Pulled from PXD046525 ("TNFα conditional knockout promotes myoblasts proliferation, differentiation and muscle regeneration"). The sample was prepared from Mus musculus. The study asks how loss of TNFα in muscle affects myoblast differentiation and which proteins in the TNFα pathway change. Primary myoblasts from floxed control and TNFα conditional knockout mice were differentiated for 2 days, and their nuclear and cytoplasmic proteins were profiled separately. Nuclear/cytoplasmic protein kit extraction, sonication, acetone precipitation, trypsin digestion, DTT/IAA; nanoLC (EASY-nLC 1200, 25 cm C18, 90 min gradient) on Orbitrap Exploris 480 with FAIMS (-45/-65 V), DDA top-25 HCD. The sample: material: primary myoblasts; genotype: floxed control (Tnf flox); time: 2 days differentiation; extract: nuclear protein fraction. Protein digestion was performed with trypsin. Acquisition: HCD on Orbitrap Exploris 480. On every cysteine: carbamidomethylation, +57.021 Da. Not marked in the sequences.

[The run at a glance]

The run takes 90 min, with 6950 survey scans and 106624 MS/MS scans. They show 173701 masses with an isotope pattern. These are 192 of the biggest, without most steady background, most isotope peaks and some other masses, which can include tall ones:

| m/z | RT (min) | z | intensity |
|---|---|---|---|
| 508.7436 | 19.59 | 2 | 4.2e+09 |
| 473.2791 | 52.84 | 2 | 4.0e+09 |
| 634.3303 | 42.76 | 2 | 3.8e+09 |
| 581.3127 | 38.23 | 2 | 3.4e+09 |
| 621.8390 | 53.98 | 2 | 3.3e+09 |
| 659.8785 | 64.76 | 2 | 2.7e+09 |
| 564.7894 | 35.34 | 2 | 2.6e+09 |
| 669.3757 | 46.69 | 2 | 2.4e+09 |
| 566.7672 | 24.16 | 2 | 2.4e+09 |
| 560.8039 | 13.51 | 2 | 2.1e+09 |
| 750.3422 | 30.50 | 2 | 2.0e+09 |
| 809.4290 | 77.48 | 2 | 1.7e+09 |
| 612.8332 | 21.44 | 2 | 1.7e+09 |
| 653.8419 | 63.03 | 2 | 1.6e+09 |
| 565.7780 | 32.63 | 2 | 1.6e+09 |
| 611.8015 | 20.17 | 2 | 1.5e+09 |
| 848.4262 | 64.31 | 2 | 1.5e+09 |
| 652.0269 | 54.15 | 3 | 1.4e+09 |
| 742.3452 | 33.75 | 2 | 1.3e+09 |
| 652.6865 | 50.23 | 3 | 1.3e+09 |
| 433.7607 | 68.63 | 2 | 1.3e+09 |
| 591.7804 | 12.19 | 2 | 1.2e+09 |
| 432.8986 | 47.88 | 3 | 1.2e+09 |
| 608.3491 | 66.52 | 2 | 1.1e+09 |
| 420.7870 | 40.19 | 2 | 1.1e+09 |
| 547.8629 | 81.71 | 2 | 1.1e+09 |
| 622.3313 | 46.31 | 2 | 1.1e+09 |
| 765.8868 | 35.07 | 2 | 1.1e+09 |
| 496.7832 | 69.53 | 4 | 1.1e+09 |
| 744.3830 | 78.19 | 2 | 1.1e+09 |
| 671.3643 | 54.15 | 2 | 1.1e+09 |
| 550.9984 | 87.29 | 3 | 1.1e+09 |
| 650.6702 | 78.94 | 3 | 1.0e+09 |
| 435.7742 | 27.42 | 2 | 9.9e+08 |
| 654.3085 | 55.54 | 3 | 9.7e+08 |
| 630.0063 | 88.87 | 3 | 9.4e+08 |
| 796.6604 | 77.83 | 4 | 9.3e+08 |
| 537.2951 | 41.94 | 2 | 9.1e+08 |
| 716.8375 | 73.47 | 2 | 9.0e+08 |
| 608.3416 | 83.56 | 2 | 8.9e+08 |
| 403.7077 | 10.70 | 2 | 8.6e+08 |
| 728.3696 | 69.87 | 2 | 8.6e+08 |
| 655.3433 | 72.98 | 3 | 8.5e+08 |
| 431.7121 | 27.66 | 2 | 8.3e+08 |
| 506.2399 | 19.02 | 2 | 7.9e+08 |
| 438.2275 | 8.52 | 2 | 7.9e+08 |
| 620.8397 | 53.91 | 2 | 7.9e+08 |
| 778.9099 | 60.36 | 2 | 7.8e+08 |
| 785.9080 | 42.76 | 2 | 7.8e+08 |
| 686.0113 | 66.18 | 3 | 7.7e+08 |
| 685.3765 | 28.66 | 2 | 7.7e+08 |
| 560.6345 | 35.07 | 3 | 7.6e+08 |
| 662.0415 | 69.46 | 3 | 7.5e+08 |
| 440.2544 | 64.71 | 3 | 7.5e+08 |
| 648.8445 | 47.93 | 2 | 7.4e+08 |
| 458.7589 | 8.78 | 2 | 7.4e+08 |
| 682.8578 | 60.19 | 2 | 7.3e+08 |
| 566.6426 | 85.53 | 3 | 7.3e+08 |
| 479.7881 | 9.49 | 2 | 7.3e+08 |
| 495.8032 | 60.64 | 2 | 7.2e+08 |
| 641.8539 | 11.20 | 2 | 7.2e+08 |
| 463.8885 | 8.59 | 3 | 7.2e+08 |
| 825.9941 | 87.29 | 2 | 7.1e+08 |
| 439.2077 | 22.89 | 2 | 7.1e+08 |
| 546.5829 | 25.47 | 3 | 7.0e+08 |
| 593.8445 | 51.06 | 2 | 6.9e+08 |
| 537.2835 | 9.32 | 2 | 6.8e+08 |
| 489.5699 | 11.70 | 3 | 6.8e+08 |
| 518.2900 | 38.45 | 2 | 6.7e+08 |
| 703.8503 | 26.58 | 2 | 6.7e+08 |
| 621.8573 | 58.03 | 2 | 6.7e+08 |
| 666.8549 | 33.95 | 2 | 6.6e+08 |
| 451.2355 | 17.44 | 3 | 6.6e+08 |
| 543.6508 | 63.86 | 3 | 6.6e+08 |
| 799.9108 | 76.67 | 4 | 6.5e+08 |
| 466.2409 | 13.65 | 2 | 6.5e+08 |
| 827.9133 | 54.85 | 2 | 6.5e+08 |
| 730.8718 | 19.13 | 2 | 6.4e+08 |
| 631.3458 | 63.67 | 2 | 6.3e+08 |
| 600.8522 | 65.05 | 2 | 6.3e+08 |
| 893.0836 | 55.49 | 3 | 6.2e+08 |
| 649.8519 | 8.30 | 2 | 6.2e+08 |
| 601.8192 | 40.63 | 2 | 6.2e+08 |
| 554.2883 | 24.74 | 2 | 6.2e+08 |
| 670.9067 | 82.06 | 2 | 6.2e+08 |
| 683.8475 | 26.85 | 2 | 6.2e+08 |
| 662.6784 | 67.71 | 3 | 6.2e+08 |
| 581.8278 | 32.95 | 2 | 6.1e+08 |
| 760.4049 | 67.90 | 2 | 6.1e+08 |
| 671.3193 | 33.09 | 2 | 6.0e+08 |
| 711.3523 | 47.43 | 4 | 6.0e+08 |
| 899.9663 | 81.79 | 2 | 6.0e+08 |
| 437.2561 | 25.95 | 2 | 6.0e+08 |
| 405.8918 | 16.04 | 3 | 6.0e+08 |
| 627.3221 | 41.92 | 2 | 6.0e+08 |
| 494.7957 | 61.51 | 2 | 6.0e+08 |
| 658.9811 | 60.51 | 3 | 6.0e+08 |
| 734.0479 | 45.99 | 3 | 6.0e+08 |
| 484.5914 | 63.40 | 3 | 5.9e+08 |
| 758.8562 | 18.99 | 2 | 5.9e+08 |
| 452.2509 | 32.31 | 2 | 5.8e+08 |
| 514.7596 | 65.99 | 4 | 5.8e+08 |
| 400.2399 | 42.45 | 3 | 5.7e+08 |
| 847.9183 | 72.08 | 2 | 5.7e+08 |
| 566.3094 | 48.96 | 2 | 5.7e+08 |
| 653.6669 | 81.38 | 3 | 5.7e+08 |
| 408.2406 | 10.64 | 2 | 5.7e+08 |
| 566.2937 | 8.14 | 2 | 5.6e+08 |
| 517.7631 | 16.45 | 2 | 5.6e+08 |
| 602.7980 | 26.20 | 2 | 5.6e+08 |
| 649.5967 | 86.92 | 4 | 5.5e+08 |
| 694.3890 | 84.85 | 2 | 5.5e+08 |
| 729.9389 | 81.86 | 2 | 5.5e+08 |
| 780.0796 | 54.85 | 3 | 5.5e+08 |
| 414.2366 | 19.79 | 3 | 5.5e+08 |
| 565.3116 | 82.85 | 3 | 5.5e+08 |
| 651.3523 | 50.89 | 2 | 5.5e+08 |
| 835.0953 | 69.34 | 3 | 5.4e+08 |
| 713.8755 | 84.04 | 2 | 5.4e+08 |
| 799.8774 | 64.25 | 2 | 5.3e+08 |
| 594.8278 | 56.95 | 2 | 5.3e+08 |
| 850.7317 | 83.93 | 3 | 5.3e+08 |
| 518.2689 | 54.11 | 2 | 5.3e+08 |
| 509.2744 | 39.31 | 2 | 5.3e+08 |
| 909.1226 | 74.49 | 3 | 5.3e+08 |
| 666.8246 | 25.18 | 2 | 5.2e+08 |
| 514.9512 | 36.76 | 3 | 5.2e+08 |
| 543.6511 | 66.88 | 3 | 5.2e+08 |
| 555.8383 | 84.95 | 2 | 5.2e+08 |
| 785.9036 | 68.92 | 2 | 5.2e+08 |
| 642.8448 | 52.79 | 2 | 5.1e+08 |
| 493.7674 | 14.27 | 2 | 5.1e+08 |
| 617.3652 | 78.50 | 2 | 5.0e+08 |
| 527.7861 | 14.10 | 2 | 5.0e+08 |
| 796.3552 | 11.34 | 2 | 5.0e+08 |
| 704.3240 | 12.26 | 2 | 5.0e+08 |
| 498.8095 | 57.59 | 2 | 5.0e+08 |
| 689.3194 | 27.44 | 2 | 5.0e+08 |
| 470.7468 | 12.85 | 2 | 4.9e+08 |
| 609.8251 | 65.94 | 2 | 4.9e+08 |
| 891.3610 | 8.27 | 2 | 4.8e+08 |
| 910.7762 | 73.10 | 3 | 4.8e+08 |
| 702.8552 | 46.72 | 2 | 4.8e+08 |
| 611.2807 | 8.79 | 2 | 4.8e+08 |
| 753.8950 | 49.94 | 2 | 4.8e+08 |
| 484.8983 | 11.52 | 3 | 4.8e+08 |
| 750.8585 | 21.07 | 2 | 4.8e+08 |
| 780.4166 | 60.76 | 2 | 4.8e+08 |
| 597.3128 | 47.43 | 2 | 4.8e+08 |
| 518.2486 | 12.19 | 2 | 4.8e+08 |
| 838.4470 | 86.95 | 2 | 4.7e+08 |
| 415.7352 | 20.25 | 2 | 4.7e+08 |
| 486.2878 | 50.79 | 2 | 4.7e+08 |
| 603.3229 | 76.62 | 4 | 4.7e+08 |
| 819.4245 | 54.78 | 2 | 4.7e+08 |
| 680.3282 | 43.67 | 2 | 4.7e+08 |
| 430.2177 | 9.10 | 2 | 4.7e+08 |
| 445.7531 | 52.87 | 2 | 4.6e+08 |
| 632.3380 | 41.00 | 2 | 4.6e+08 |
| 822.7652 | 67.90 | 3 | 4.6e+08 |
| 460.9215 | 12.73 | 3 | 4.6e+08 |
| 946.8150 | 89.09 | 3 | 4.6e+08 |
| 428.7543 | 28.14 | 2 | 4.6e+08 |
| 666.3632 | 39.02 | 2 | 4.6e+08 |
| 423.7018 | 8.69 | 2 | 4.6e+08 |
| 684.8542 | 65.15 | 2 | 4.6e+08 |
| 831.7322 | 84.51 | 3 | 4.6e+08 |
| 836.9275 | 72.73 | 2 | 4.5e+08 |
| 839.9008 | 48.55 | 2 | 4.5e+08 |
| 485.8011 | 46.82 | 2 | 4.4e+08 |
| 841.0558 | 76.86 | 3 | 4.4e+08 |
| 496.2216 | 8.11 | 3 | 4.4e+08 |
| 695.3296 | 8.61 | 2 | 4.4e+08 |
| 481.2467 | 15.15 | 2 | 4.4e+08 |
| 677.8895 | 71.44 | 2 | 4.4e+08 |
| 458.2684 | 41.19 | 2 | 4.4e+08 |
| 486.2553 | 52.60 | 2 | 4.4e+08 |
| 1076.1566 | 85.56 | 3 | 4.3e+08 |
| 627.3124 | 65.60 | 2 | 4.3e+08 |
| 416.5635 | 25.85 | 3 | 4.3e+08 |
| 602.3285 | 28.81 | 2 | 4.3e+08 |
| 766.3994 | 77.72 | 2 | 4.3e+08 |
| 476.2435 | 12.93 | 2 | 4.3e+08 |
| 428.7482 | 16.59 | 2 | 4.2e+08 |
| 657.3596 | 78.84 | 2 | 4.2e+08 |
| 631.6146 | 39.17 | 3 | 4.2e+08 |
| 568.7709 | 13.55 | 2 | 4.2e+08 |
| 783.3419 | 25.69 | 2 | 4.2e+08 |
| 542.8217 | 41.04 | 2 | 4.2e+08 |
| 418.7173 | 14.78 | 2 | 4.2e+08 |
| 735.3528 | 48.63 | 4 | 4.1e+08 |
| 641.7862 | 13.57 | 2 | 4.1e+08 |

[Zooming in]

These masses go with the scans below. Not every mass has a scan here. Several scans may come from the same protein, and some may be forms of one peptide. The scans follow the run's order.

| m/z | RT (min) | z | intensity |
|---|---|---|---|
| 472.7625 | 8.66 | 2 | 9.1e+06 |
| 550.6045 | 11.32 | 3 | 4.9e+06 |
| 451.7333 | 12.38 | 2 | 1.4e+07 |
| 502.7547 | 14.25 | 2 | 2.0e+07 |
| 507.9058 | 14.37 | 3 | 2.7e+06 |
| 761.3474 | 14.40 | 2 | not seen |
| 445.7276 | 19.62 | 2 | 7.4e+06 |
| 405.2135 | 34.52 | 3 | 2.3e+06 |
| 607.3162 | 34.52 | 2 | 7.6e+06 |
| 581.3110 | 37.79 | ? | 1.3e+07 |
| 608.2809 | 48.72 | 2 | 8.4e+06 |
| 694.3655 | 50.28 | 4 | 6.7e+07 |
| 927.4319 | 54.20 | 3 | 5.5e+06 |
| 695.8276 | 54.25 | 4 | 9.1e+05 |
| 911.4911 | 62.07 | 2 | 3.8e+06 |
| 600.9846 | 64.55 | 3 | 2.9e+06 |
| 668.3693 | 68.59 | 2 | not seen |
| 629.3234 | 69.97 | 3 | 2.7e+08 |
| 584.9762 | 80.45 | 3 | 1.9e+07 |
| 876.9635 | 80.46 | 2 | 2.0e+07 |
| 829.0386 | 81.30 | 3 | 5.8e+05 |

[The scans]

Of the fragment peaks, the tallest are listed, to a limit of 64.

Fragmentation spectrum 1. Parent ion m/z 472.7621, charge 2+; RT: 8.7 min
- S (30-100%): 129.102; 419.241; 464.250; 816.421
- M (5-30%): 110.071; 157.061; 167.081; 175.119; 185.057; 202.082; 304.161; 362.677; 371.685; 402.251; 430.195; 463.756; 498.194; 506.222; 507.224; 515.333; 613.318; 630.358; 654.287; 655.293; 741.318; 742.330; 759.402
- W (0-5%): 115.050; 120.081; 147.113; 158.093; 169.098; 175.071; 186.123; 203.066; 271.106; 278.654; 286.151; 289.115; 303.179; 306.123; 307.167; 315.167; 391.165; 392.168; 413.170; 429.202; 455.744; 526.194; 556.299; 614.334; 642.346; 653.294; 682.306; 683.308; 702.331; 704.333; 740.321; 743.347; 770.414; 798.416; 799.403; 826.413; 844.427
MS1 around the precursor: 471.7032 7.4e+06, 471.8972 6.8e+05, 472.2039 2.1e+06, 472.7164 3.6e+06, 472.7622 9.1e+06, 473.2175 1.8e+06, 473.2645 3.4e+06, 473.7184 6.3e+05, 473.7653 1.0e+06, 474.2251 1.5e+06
Fragment assignments:
158.093 y1-17
169.098 b2-17
175.119 y1
186.123 b2
286.151 y2-17
303.179 y2
307.167 y5-17^2
315.167 b3
371.685 y6-17^2
402.251 y3
413.170 b4-17
430.195 b4
463.756 precursor-18^2
464.250 precursor-17^2
515.333 y4
630.358 y5
642.346 b6
759.402 y6
770.414 b7
798.416 y7-18
799.403 y7-17
816.421 y7
Match: KGEDLVQR (99%)
From: Utrophin (Utrn, E9Q6R7)
Another precursor seems to contribute: SNSFSDER, 2+, precursor 471.20. Ions: b2 202.082, b3 289.115, y2 304.161, y4 506.222, y5 653.294, y6 740.321

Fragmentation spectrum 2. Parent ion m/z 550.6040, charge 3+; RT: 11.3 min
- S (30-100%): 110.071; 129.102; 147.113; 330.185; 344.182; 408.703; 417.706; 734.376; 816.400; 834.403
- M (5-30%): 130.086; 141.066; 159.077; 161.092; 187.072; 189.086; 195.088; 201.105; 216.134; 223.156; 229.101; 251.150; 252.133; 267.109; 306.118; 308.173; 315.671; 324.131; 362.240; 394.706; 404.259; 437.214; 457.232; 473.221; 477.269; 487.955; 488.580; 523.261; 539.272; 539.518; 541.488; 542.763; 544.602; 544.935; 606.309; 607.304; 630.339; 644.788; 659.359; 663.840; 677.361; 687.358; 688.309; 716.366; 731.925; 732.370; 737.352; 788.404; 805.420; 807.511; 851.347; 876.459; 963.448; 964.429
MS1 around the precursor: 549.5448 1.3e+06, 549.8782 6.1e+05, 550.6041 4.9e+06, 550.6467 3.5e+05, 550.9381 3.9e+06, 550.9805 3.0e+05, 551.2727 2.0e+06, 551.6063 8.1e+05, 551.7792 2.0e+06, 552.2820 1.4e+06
Fragment assignments:
110.071 immonium H
129.102 y1-18
130.086 y1-17
147.113 y1
159.077 a2
187.072 b2
201.105 internal-PM-28
216.134 internal-SK
223.156 internal-HL-28
229.101 internal-PM
251.150 internal-HL
267.109 internal-EH
306.118 b3-18
324.131 b3
344.182 b6^2
362.240 y3
408.703 b7^2
417.706 y7^2
437.214 b4
457.232 b8^2
473.221 y8-18^2
477.269 y4
488.580 y12^3
544.602 precursor-18^3
544.935 precursor-18^3 M+1
606.309 y5
607.304 y10^2
644.788 b11^2
659.359 a6
663.840 y11^2
687.358 b6
732.370 y12^2
737.352 y6
788.404 a7
816.400 b7
834.403 y7
963.448 y8
Match: GEHLLHEPMEDSKK (99%)
From: Utrophin (Utrn, E9Q6R7)

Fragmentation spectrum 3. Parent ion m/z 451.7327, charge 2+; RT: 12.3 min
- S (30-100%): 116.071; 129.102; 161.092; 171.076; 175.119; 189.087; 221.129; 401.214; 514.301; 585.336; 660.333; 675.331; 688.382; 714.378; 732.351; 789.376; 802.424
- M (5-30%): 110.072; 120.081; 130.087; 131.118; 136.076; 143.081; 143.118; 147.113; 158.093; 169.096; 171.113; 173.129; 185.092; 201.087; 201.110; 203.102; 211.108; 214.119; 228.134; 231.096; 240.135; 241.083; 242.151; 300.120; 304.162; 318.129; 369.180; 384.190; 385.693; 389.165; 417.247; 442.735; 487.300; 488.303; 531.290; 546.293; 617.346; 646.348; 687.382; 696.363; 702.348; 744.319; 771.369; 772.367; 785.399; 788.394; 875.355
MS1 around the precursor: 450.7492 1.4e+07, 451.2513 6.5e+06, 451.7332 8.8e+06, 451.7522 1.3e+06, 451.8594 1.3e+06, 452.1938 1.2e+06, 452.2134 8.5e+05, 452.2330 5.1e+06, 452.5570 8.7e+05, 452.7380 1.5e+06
Fragment assignments:
158.093 y1-17
161.092 a2
171.076 b2-18
175.119 y1
189.087 b2
300.120 b3-18
304.162 y2
318.129 b3
384.190 y3-17
389.165 b4
401.214 y3
514.301 y4
585.336 y5
696.363 y6-18
714.378 y6
Match: STEALPER (99%)
From: Utrophin (Utrn, E9Q6R7)

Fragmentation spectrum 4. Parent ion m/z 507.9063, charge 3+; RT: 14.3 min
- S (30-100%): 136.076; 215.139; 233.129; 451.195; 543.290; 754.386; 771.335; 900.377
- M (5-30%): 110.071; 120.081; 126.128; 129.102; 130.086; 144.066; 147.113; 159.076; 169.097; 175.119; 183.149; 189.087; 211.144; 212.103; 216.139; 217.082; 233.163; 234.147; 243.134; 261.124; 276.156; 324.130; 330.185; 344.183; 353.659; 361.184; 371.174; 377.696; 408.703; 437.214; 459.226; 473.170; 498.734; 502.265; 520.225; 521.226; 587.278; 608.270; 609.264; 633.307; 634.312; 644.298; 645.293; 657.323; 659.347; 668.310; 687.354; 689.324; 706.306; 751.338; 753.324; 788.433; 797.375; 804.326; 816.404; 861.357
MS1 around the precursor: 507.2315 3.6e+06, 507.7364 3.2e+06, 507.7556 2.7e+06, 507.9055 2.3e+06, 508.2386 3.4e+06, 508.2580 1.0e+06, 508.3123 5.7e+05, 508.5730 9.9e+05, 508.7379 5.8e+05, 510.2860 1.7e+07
Relative to scan 2, this peptide measures about 128.09 Da lighter. Recurring here: scan 2's b3, b4, b6, b6^2, b7, b7^2 and y1. Shifted by that mass, divided by the ion's charge: that scan's y3 to 234.147 (y2 here), y6 to 609.264 (y5 here), y7 to 706.306 (y6 here), y7^2 to 353.659 (y6^2 here), y12^2 to 668.310 (y11^2 here).
Fragment assignments:
110.071 immonium H
129.102 y1-18
130.086 y1-17
147.113 y1
159.076 a2
234.147 y2
324.130 b3
344.183 b6^2
353.659 y6^2
408.703 b7^2
437.214 b4
587.278 b10^2
609.264 y5
668.310 y11^2
687.354 b6
706.306 y6
816.404 b7
Match: GEHLLHEPMEDSK (99%)
From: Utrophin (Utrn, E9Q6R7)

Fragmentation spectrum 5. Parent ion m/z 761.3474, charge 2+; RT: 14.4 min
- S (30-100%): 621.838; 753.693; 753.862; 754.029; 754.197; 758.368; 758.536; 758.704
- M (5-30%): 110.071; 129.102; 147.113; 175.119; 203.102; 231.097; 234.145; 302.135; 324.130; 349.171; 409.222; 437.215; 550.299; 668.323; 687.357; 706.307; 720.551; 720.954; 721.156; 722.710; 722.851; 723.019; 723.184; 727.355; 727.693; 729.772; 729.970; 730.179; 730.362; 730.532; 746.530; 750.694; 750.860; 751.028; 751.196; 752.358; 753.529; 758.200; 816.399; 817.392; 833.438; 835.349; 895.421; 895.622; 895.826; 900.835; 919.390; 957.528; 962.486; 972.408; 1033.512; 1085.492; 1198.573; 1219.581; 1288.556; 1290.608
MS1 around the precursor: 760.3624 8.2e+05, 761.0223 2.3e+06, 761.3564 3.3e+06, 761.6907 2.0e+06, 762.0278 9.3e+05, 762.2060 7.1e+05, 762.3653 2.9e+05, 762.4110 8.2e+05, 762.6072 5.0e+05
Same neutral mass as scan 4, in a different charge state and at about the same time. The peaks in common include scan 4's b3, b4, b6, b7, y1, y2, y6 and y11^2.
Fragment assignments:
110.071 immonium H
129.102 y1-18
147.113 y1
234.145 y2
324.130 b3
349.171 y3
409.222 a4
437.215 b4
550.299 b5
668.323 y11^2
687.357 b6
706.307 y6
816.399 b7
835.349 y7
972.408 y8
1085.492 y9
1198.573 y10
1288.556 b11
Match: GEHLLHEPMEDSK (90%)
From: Utrophin (Utrn, E9Q6R7)

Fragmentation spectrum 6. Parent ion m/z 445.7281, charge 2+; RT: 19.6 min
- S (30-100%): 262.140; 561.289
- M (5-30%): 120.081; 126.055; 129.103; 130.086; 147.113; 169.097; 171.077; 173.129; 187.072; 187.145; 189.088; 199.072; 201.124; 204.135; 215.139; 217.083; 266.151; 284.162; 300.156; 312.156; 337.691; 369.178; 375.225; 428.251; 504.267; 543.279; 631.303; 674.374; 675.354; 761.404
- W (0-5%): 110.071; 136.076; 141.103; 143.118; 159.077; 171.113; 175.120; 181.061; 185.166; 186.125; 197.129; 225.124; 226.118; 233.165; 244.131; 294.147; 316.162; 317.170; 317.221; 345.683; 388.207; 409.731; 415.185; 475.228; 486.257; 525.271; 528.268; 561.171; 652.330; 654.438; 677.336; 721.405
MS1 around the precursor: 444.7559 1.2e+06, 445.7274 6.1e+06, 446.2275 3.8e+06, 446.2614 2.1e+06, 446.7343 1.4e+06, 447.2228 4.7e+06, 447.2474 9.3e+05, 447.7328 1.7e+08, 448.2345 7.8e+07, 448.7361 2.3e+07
Fragment assignments:
129.103 y1-18
130.086 y1-17
143.118 internal-LG-28
147.113 y1
159.077 internal-GE-28
171.113 internal-LG
173.129 internal-SL-28
187.072 internal-GE
189.088 a2
199.072 b2-18
201.124 internal-SL
217.083 b2
244.131 y2-18
262.140 y2
300.156 internal-LGE
312.156 b3-18
337.691 y6^2
369.178 b4-18
375.225 y3
415.185 internal-GELD
486.257 y4-18
504.267 y4
543.279 y5-18
561.289 y5
674.374 y6
761.404 y7
Match: ESLGELDK (99%)
From: Utrophin (Utrn, E9Q6R7)

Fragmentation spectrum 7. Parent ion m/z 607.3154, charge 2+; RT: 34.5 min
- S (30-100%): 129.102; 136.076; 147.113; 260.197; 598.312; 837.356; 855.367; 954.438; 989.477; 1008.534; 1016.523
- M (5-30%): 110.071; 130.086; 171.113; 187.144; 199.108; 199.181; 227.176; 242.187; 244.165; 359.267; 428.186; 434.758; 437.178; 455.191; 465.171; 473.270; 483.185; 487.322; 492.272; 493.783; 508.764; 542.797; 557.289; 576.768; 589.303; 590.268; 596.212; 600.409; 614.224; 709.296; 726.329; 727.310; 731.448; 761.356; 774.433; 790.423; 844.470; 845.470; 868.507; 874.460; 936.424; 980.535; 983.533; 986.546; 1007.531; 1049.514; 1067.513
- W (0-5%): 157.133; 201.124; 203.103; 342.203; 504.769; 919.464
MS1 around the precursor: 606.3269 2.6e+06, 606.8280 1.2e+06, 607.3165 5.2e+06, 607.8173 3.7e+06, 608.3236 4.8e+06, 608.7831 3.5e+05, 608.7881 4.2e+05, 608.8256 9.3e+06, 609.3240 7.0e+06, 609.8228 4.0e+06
Fragment assignments:
110.071 immonium H
129.102 y1-18
130.086 y1-17
147.113 y1
203.103 a2
242.187 y2-18
260.197 y2
359.267 y3
428.186 b7^2
434.758 y7^2
455.191 a4
465.171 b4-18
483.185 b4
487.322 y4
492.272 y8^2
542.797 y9^2
596.212 b5-18
598.312 precursor-18^2
600.409 y5
614.224 b5
709.296 b6-18
727.310 b6
731.448 y6
837.356 b7-18
855.367 b7
868.507 y7
936.424 b8-18
954.438 b8
983.533 y8
1049.514 b9-18
1067.513 b9
Match: ETDHMLQVLK (99%)
From: Utrophin (Utrn, E9Q6R7)

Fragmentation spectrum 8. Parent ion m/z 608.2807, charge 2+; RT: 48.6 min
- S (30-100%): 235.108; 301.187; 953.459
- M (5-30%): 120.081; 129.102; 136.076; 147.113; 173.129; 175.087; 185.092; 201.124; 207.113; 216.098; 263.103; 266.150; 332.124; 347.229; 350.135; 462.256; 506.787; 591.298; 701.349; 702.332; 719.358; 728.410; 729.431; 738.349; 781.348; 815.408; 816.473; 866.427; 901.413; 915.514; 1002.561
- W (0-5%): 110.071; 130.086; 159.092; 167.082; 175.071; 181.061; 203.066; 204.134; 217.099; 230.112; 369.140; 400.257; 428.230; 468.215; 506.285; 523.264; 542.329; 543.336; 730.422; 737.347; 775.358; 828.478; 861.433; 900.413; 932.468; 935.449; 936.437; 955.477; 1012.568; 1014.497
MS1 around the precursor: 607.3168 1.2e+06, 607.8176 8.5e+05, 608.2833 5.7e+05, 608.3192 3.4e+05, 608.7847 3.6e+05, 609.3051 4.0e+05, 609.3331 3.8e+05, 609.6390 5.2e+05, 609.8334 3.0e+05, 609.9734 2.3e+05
Fragment assignments:
120.081 immonium F
129.102 y1-18
130.086 y1-17
147.113 y1
173.129 internal-SL-28
201.124 internal-SL
235.108 a2
263.103 b2
332.124 b3-18
347.229 y3
350.135 b3
462.256 y4
591.298 y5
701.349 y6-18
702.332 y6-17
719.358 y6
866.427 y7
935.449 y8-18
936.437 y8-17
953.459 y8
Match: DFSFQEDSLK (99%)
From: Utrophin (Utrn, E9Q6R7)
Another precursor seems to contribute: DSPSVWAAVPGK, 2+, precursor 607.31. Ions: b2 203.066, y2 204.134, y3 301.187, y4 400.257, y6 542.329, y7 728.410

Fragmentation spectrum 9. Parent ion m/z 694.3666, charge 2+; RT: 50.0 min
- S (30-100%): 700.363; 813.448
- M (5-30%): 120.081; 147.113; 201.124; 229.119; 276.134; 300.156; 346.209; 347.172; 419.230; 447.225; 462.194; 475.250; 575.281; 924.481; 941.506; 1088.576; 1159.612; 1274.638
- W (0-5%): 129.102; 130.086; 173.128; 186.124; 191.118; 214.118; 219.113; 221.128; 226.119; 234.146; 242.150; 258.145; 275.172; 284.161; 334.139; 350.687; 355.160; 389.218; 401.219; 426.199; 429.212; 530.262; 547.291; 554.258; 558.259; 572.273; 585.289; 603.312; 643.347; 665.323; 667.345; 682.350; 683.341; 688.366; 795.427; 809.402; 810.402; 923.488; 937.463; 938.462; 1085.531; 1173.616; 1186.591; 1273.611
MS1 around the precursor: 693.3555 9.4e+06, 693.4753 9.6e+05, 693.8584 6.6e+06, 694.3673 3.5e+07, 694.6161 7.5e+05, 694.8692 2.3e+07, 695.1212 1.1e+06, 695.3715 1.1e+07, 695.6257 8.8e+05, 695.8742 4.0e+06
Fragment assignments:
120.081 immonium F
129.102 y1-18
130.086 y1-17
147.113 y1
191.118 internal-AF-28
201.124 a2
219.113 internal-AF
226.119 internal-PQ
229.119 b2
242.150 internal-QL
258.145 y2-17
275.172 y2
276.134 internal-FQ
300.156 b3
334.139 internal-DAF
346.209 y3
347.172 internal-AFQ
350.687 y6^2
355.160 internal-PQE
389.218 internal-FQL
419.230 a4
426.199 internal-PQEA
429.212 b4-18
447.225 b4
475.250 y4
547.291 a5
554.258 internal-PQEAQ
558.259 b5-17
575.281 b5
603.312 y5
682.350 y6-18
683.341 y6-17
688.366 b6
700.363 y6
813.448 y7
923.488 y8-18
924.481 y8-17
941.506 y8
1088.576 y9
1159.612 y10
1274.638 y11
Match: IDAFQLPQEAQK (99%)
From: Utrophin (Utrn, E9Q6R7)

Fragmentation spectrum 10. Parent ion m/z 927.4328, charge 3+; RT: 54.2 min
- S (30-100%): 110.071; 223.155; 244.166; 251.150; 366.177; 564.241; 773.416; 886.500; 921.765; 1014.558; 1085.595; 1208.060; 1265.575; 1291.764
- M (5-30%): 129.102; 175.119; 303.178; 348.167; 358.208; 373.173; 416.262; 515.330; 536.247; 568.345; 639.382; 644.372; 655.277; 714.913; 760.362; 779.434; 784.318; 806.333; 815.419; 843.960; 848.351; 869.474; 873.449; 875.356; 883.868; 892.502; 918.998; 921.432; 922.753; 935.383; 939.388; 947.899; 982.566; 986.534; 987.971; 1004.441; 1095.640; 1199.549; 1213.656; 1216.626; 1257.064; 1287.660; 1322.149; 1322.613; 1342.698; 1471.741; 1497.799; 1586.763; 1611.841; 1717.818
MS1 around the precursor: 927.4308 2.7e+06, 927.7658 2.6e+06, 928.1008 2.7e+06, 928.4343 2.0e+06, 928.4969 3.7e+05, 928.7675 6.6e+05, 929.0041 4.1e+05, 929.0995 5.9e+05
Fragment assignments:
110.071 immonium H
175.119 y1
223.155 a2
251.150 b2
303.178 y2
348.167 b3-18
366.177 b3
373.173 internal-DEK
416.262 y3
515.330 y4
644.372 y5
655.277 b11^2
773.416 y6
784.318 b13^2
848.351 b14^2
869.474 y7-17
875.356 b15-17^2
883.868 b15^2
886.500 y7
921.432 precursor-18^3
921.765 precursor-17^3
935.383 b8
939.388 b16-17^2
947.899 b16^2
987.971 y16^2
1004.441 b17^2
1014.558 y8
1085.595 y9
1199.549 y20-17^2
1208.060 y20^2
1213.656 y10
1257.064 y21-17^2
1265.575 y21^2
1342.698 y11
1471.741 y12
1586.763 y13
1717.818 y14
Match: HLDPNNDEKMDEEQAQIEEVLQR (99%)
From: Utrophin (Utrn, E9Q6R7)

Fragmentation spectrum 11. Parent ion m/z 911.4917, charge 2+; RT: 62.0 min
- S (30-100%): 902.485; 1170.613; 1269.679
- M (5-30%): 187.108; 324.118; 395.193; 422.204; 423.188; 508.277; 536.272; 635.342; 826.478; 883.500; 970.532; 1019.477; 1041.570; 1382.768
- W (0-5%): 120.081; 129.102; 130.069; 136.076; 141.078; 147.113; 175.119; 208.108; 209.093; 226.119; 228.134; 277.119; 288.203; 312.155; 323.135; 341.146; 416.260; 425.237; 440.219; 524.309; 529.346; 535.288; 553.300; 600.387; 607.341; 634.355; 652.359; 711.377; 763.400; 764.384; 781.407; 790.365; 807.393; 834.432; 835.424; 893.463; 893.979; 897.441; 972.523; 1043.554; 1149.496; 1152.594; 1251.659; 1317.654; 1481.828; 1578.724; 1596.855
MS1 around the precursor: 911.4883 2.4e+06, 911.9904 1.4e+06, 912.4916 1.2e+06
Fragment assignments:
175.119 y1
208.108 b2-18
209.093 b2-17
226.119 b2
288.203 y2
312.155 internal-PDV
323.135 b3-18
324.118 b3-17
341.146 b3
416.260 y3
422.204 b4-18
423.188 b4-17
425.237 internal-PDVI
440.219 b4
524.309 internal-PDVIV
529.346 y4
535.288 b5-18
536.272 b5-17
553.300 b5
600.387 y5
634.355 b6-18
635.342 y12^2
763.400 b7-18
764.384 b7-17
781.407 b7
826.478 y7
834.432 b8-18
835.424 b8-17
883.500 y8
902.485 precursor-18^2
970.532 y9
1041.570 y10
1152.594 y11-18
1170.613 y11
1251.659 y12-18
1269.679 y12
1382.768 y13
1481.828 y14
1596.855 y15
Match: QPDVIVEASGPEAIQIR (99%)
From: Utrophin (Utrn, E9Q6R7)

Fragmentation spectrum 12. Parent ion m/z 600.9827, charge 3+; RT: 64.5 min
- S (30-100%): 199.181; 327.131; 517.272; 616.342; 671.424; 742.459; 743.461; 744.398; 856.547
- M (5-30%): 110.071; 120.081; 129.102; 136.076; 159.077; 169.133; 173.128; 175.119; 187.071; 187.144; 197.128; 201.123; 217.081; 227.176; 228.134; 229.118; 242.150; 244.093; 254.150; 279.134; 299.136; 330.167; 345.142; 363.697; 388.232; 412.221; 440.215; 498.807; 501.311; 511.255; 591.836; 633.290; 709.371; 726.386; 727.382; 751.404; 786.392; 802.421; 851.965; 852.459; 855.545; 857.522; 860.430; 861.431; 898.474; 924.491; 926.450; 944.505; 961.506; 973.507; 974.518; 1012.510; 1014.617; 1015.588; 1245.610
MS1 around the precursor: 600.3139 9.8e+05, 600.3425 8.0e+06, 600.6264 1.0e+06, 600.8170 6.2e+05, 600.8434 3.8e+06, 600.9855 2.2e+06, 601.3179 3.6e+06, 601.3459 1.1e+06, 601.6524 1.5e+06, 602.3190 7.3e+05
Fragment assignments:
175.119 y1
199.181 a2
227.176 b2
330.167 internal-LSE
363.697 y6-18^2
388.232 y3
517.272 y4
616.342 y5
726.386 y6-18
727.382 y6-17
744.398 y6
786.392 b7
926.450 b9-18
1245.610 y11
Match: LLSELDDASLQVENVR (99%)
From: Utrophin (Utrn, E9Q6R7)

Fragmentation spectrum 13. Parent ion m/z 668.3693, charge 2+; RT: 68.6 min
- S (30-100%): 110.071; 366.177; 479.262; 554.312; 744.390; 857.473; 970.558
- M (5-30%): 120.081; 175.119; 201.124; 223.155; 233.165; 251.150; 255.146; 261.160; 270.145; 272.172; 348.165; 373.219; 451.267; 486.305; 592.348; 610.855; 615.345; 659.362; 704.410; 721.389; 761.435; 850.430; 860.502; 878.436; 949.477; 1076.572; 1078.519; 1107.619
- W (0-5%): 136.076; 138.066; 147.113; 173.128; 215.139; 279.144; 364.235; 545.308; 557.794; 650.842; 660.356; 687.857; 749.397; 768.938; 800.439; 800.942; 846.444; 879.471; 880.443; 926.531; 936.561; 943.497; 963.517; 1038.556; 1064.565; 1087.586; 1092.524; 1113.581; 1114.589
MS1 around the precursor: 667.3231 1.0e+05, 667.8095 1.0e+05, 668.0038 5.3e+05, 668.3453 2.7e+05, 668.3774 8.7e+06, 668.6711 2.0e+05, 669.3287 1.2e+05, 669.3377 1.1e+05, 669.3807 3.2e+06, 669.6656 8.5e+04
Fragment assignments:
110.071 immonium H
175.119 y1
201.124 a2
215.139 internal-IT
223.155 internal-LH-28
251.150 internal-LH
255.146 y2-17
272.172 y2
348.165 b3-18
364.235 internal-LHL
366.177 b3
373.219 y3
451.267 a4
479.262 b4
486.305 y4
545.308 y9-18^2
554.312 y9^2
592.348 b5
610.855 y10^2
615.345 y5
659.362 precursor-18^2
721.389 b6
744.390 y6
850.430 b7
857.473 y7
963.517 b8
970.558 y8
1064.565 b9
1107.619 y9
Match: DLHLLEEITPR (99%)
From: Utrophin (Utrn, E9Q6R7)

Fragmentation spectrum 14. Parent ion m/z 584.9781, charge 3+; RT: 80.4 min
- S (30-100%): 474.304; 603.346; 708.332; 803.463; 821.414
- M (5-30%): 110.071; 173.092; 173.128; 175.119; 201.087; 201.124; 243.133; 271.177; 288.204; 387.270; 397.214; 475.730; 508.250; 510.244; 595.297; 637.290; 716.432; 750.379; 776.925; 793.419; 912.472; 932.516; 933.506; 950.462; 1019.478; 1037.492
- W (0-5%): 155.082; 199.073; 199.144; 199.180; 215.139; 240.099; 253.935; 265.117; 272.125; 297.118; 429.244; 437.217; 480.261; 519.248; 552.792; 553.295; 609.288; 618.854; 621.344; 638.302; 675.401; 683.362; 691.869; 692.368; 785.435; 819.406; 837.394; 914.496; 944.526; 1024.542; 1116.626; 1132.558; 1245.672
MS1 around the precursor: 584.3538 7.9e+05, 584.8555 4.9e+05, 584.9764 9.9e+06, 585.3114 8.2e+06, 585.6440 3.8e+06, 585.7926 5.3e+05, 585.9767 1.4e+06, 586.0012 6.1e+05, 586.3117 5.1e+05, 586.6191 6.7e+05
Fragment assignments:
110.071 immonium H
173.092 a2
173.128 internal-SL-28
175.119 y1
201.087 b2
201.124 internal-SL
215.139 internal-LE-28
243.133 internal-LE
271.177 y2-17
272.125 b3
288.204 y2
387.270 y3
437.217 internal-EAVH
474.304 y4
475.730 b9^2
508.250 b5
510.244 b10-18^2
519.248 b10^2
603.346 y5
637.290 b6
683.362 y12-17^2
691.869 y12^2
692.368 y12^2 M+1
708.332 b7
716.432 y6
776.925 y14^2
793.419 a8
803.463 y7
821.414 b8
914.496 y8-18
950.462 b9
1019.478 b10-18
1037.492 b10
1116.626 y10
1132.558 b11-18
1245.672 y11
Match: AEAVHEALESLESVLR (99%)
From: Utrophin (Utrn, E9Q6R7)

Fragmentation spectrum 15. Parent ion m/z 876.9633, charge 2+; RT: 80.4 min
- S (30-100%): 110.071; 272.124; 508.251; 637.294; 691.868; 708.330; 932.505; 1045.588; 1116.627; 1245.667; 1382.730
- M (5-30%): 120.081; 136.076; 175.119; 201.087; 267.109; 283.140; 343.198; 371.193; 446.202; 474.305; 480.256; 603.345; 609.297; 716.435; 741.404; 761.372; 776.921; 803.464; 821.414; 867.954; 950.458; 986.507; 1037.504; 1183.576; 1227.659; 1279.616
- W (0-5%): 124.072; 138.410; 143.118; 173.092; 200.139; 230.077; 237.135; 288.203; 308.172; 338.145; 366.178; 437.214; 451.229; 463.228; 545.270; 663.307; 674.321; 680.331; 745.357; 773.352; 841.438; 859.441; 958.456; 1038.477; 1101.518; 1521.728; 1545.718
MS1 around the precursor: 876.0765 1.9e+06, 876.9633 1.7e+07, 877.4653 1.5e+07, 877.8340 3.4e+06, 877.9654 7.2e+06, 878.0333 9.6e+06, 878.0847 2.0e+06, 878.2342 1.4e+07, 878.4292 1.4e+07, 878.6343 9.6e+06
Same neutral mass as scan 14, at another charge and at about the same time. The peaks in common include scan 14's y4, y5, y6, y7, y10, y11, y12^2 and y14^2.
Fragment assignments:
110.071 immonium H
173.092 a2
175.119 y1
201.087 b2
237.135 internal-VH
267.109 internal-HE
272.124 b3
288.203 y2
308.172 internal-AVH
338.145 internal-HEA
343.198 a4
366.178 internal-VHE
371.193 b4
437.214 internal-EAVH
451.229 internal-HEAL
474.305 y4
480.256 a5
508.251 b5
603.345 y5
609.297 a6
637.294 b6
691.868 y12^2
708.330 b7
716.435 y6
741.404 y13^2
776.921 y14^2
803.464 y7
821.414 b8
841.438 y15^2
867.954 precursor-18^2
932.505 y8
950.458 b9
1045.588 y9
1116.627 y10
1227.659 y11-18
1245.667 y11
1279.616 b12
1382.730 y12
Match: AEAVHEALESLESVLR (99%)
From: Utrophin (Utrn, E9Q6R7)

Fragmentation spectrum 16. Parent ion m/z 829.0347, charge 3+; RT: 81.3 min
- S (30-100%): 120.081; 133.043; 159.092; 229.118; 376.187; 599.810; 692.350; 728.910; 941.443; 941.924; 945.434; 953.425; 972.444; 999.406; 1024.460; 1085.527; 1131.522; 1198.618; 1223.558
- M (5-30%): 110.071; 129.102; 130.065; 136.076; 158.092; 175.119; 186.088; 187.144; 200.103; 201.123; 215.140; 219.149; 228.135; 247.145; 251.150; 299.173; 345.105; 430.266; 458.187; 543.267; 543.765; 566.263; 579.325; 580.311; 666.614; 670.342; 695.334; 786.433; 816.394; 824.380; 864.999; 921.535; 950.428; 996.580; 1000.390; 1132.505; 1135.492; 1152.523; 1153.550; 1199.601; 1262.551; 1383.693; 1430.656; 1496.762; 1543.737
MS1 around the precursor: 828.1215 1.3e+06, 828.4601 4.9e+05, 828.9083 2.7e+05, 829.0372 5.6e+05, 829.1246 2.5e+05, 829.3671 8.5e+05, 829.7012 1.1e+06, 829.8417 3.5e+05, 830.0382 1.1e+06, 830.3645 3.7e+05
Fragment assignments:
136.076 immonium Y
158.092 y1-17
159.092 immonium W
175.119 y1
458.187 internal-QAEE
566.263 b9^2
580.311 y4
695.334 y5
816.394 b7
824.380 y6
945.434 b8
953.425 y7
1024.460 y8
1131.522 b9
1135.492 y9-17
1152.523 y9
1223.558 y10
1262.551 b10
Match: KDLAEMQEWMAQAEEDYLER (90%)
From: Utrophin (Utrn, E9Q6R7)

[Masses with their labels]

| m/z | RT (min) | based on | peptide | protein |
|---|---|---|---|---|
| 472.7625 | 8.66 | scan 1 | KGEDLVQR | Utrn |
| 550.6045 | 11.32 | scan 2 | GEHLLHEPMEDSKK | Utrn |
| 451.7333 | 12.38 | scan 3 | STEALPER | Utrn |
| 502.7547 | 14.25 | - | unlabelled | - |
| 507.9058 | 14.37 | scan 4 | GEHLLHEPMEDSK | Utrn |
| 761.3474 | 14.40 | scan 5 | GEHLLHEPMEDSK | Utrn |
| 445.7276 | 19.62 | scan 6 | ESLGELDK | Utrn |
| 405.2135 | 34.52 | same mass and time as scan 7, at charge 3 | ETDHMLQVLK | Utrn |
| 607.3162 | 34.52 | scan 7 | ETDHMLQVLK | Utrn |
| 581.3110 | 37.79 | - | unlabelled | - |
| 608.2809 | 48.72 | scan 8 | DFSFQEDSLK | Utrn |
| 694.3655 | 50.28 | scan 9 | IDAFQLPQEAQK | Utrn |
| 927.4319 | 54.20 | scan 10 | HLDPNNDEKMDEEQAQIEEVLQR | Utrn |
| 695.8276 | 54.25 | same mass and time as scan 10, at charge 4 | HLDPNNDEKMDEEQAQIEEVLQR | Utrn |
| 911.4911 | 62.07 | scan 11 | QPDVIVEASGPEAIQIR | Utrn |
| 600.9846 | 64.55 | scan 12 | LLSELDDASLQVENVR | Utrn |
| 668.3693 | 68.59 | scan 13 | DLHLLEEITPR | Utrn |
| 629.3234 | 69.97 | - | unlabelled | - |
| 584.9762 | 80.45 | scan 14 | AEAVHEALESLESVLR | Utrn |
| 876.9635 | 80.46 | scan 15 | AEAVHEALESLESVLR | Utrn |
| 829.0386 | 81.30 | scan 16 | KDLAEMQEWMAQAEEDYLER | Utrn |

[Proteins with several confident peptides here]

- Scans 1, 2, 3, 4, 5, 6, 7, 8, 9, 10, 11, 12, 13, 14, 15 and 16: 14 peptides of Utrophin (Utrn, E9Q6R7). These scans cover residues 1007-1017, 1132-1151, 1258-1281, 1341-1358, 1368-1379, 1693-1708, 1793-1829, 1902-1911, 1931-1947 and 2038-2045 of its 3430 residues.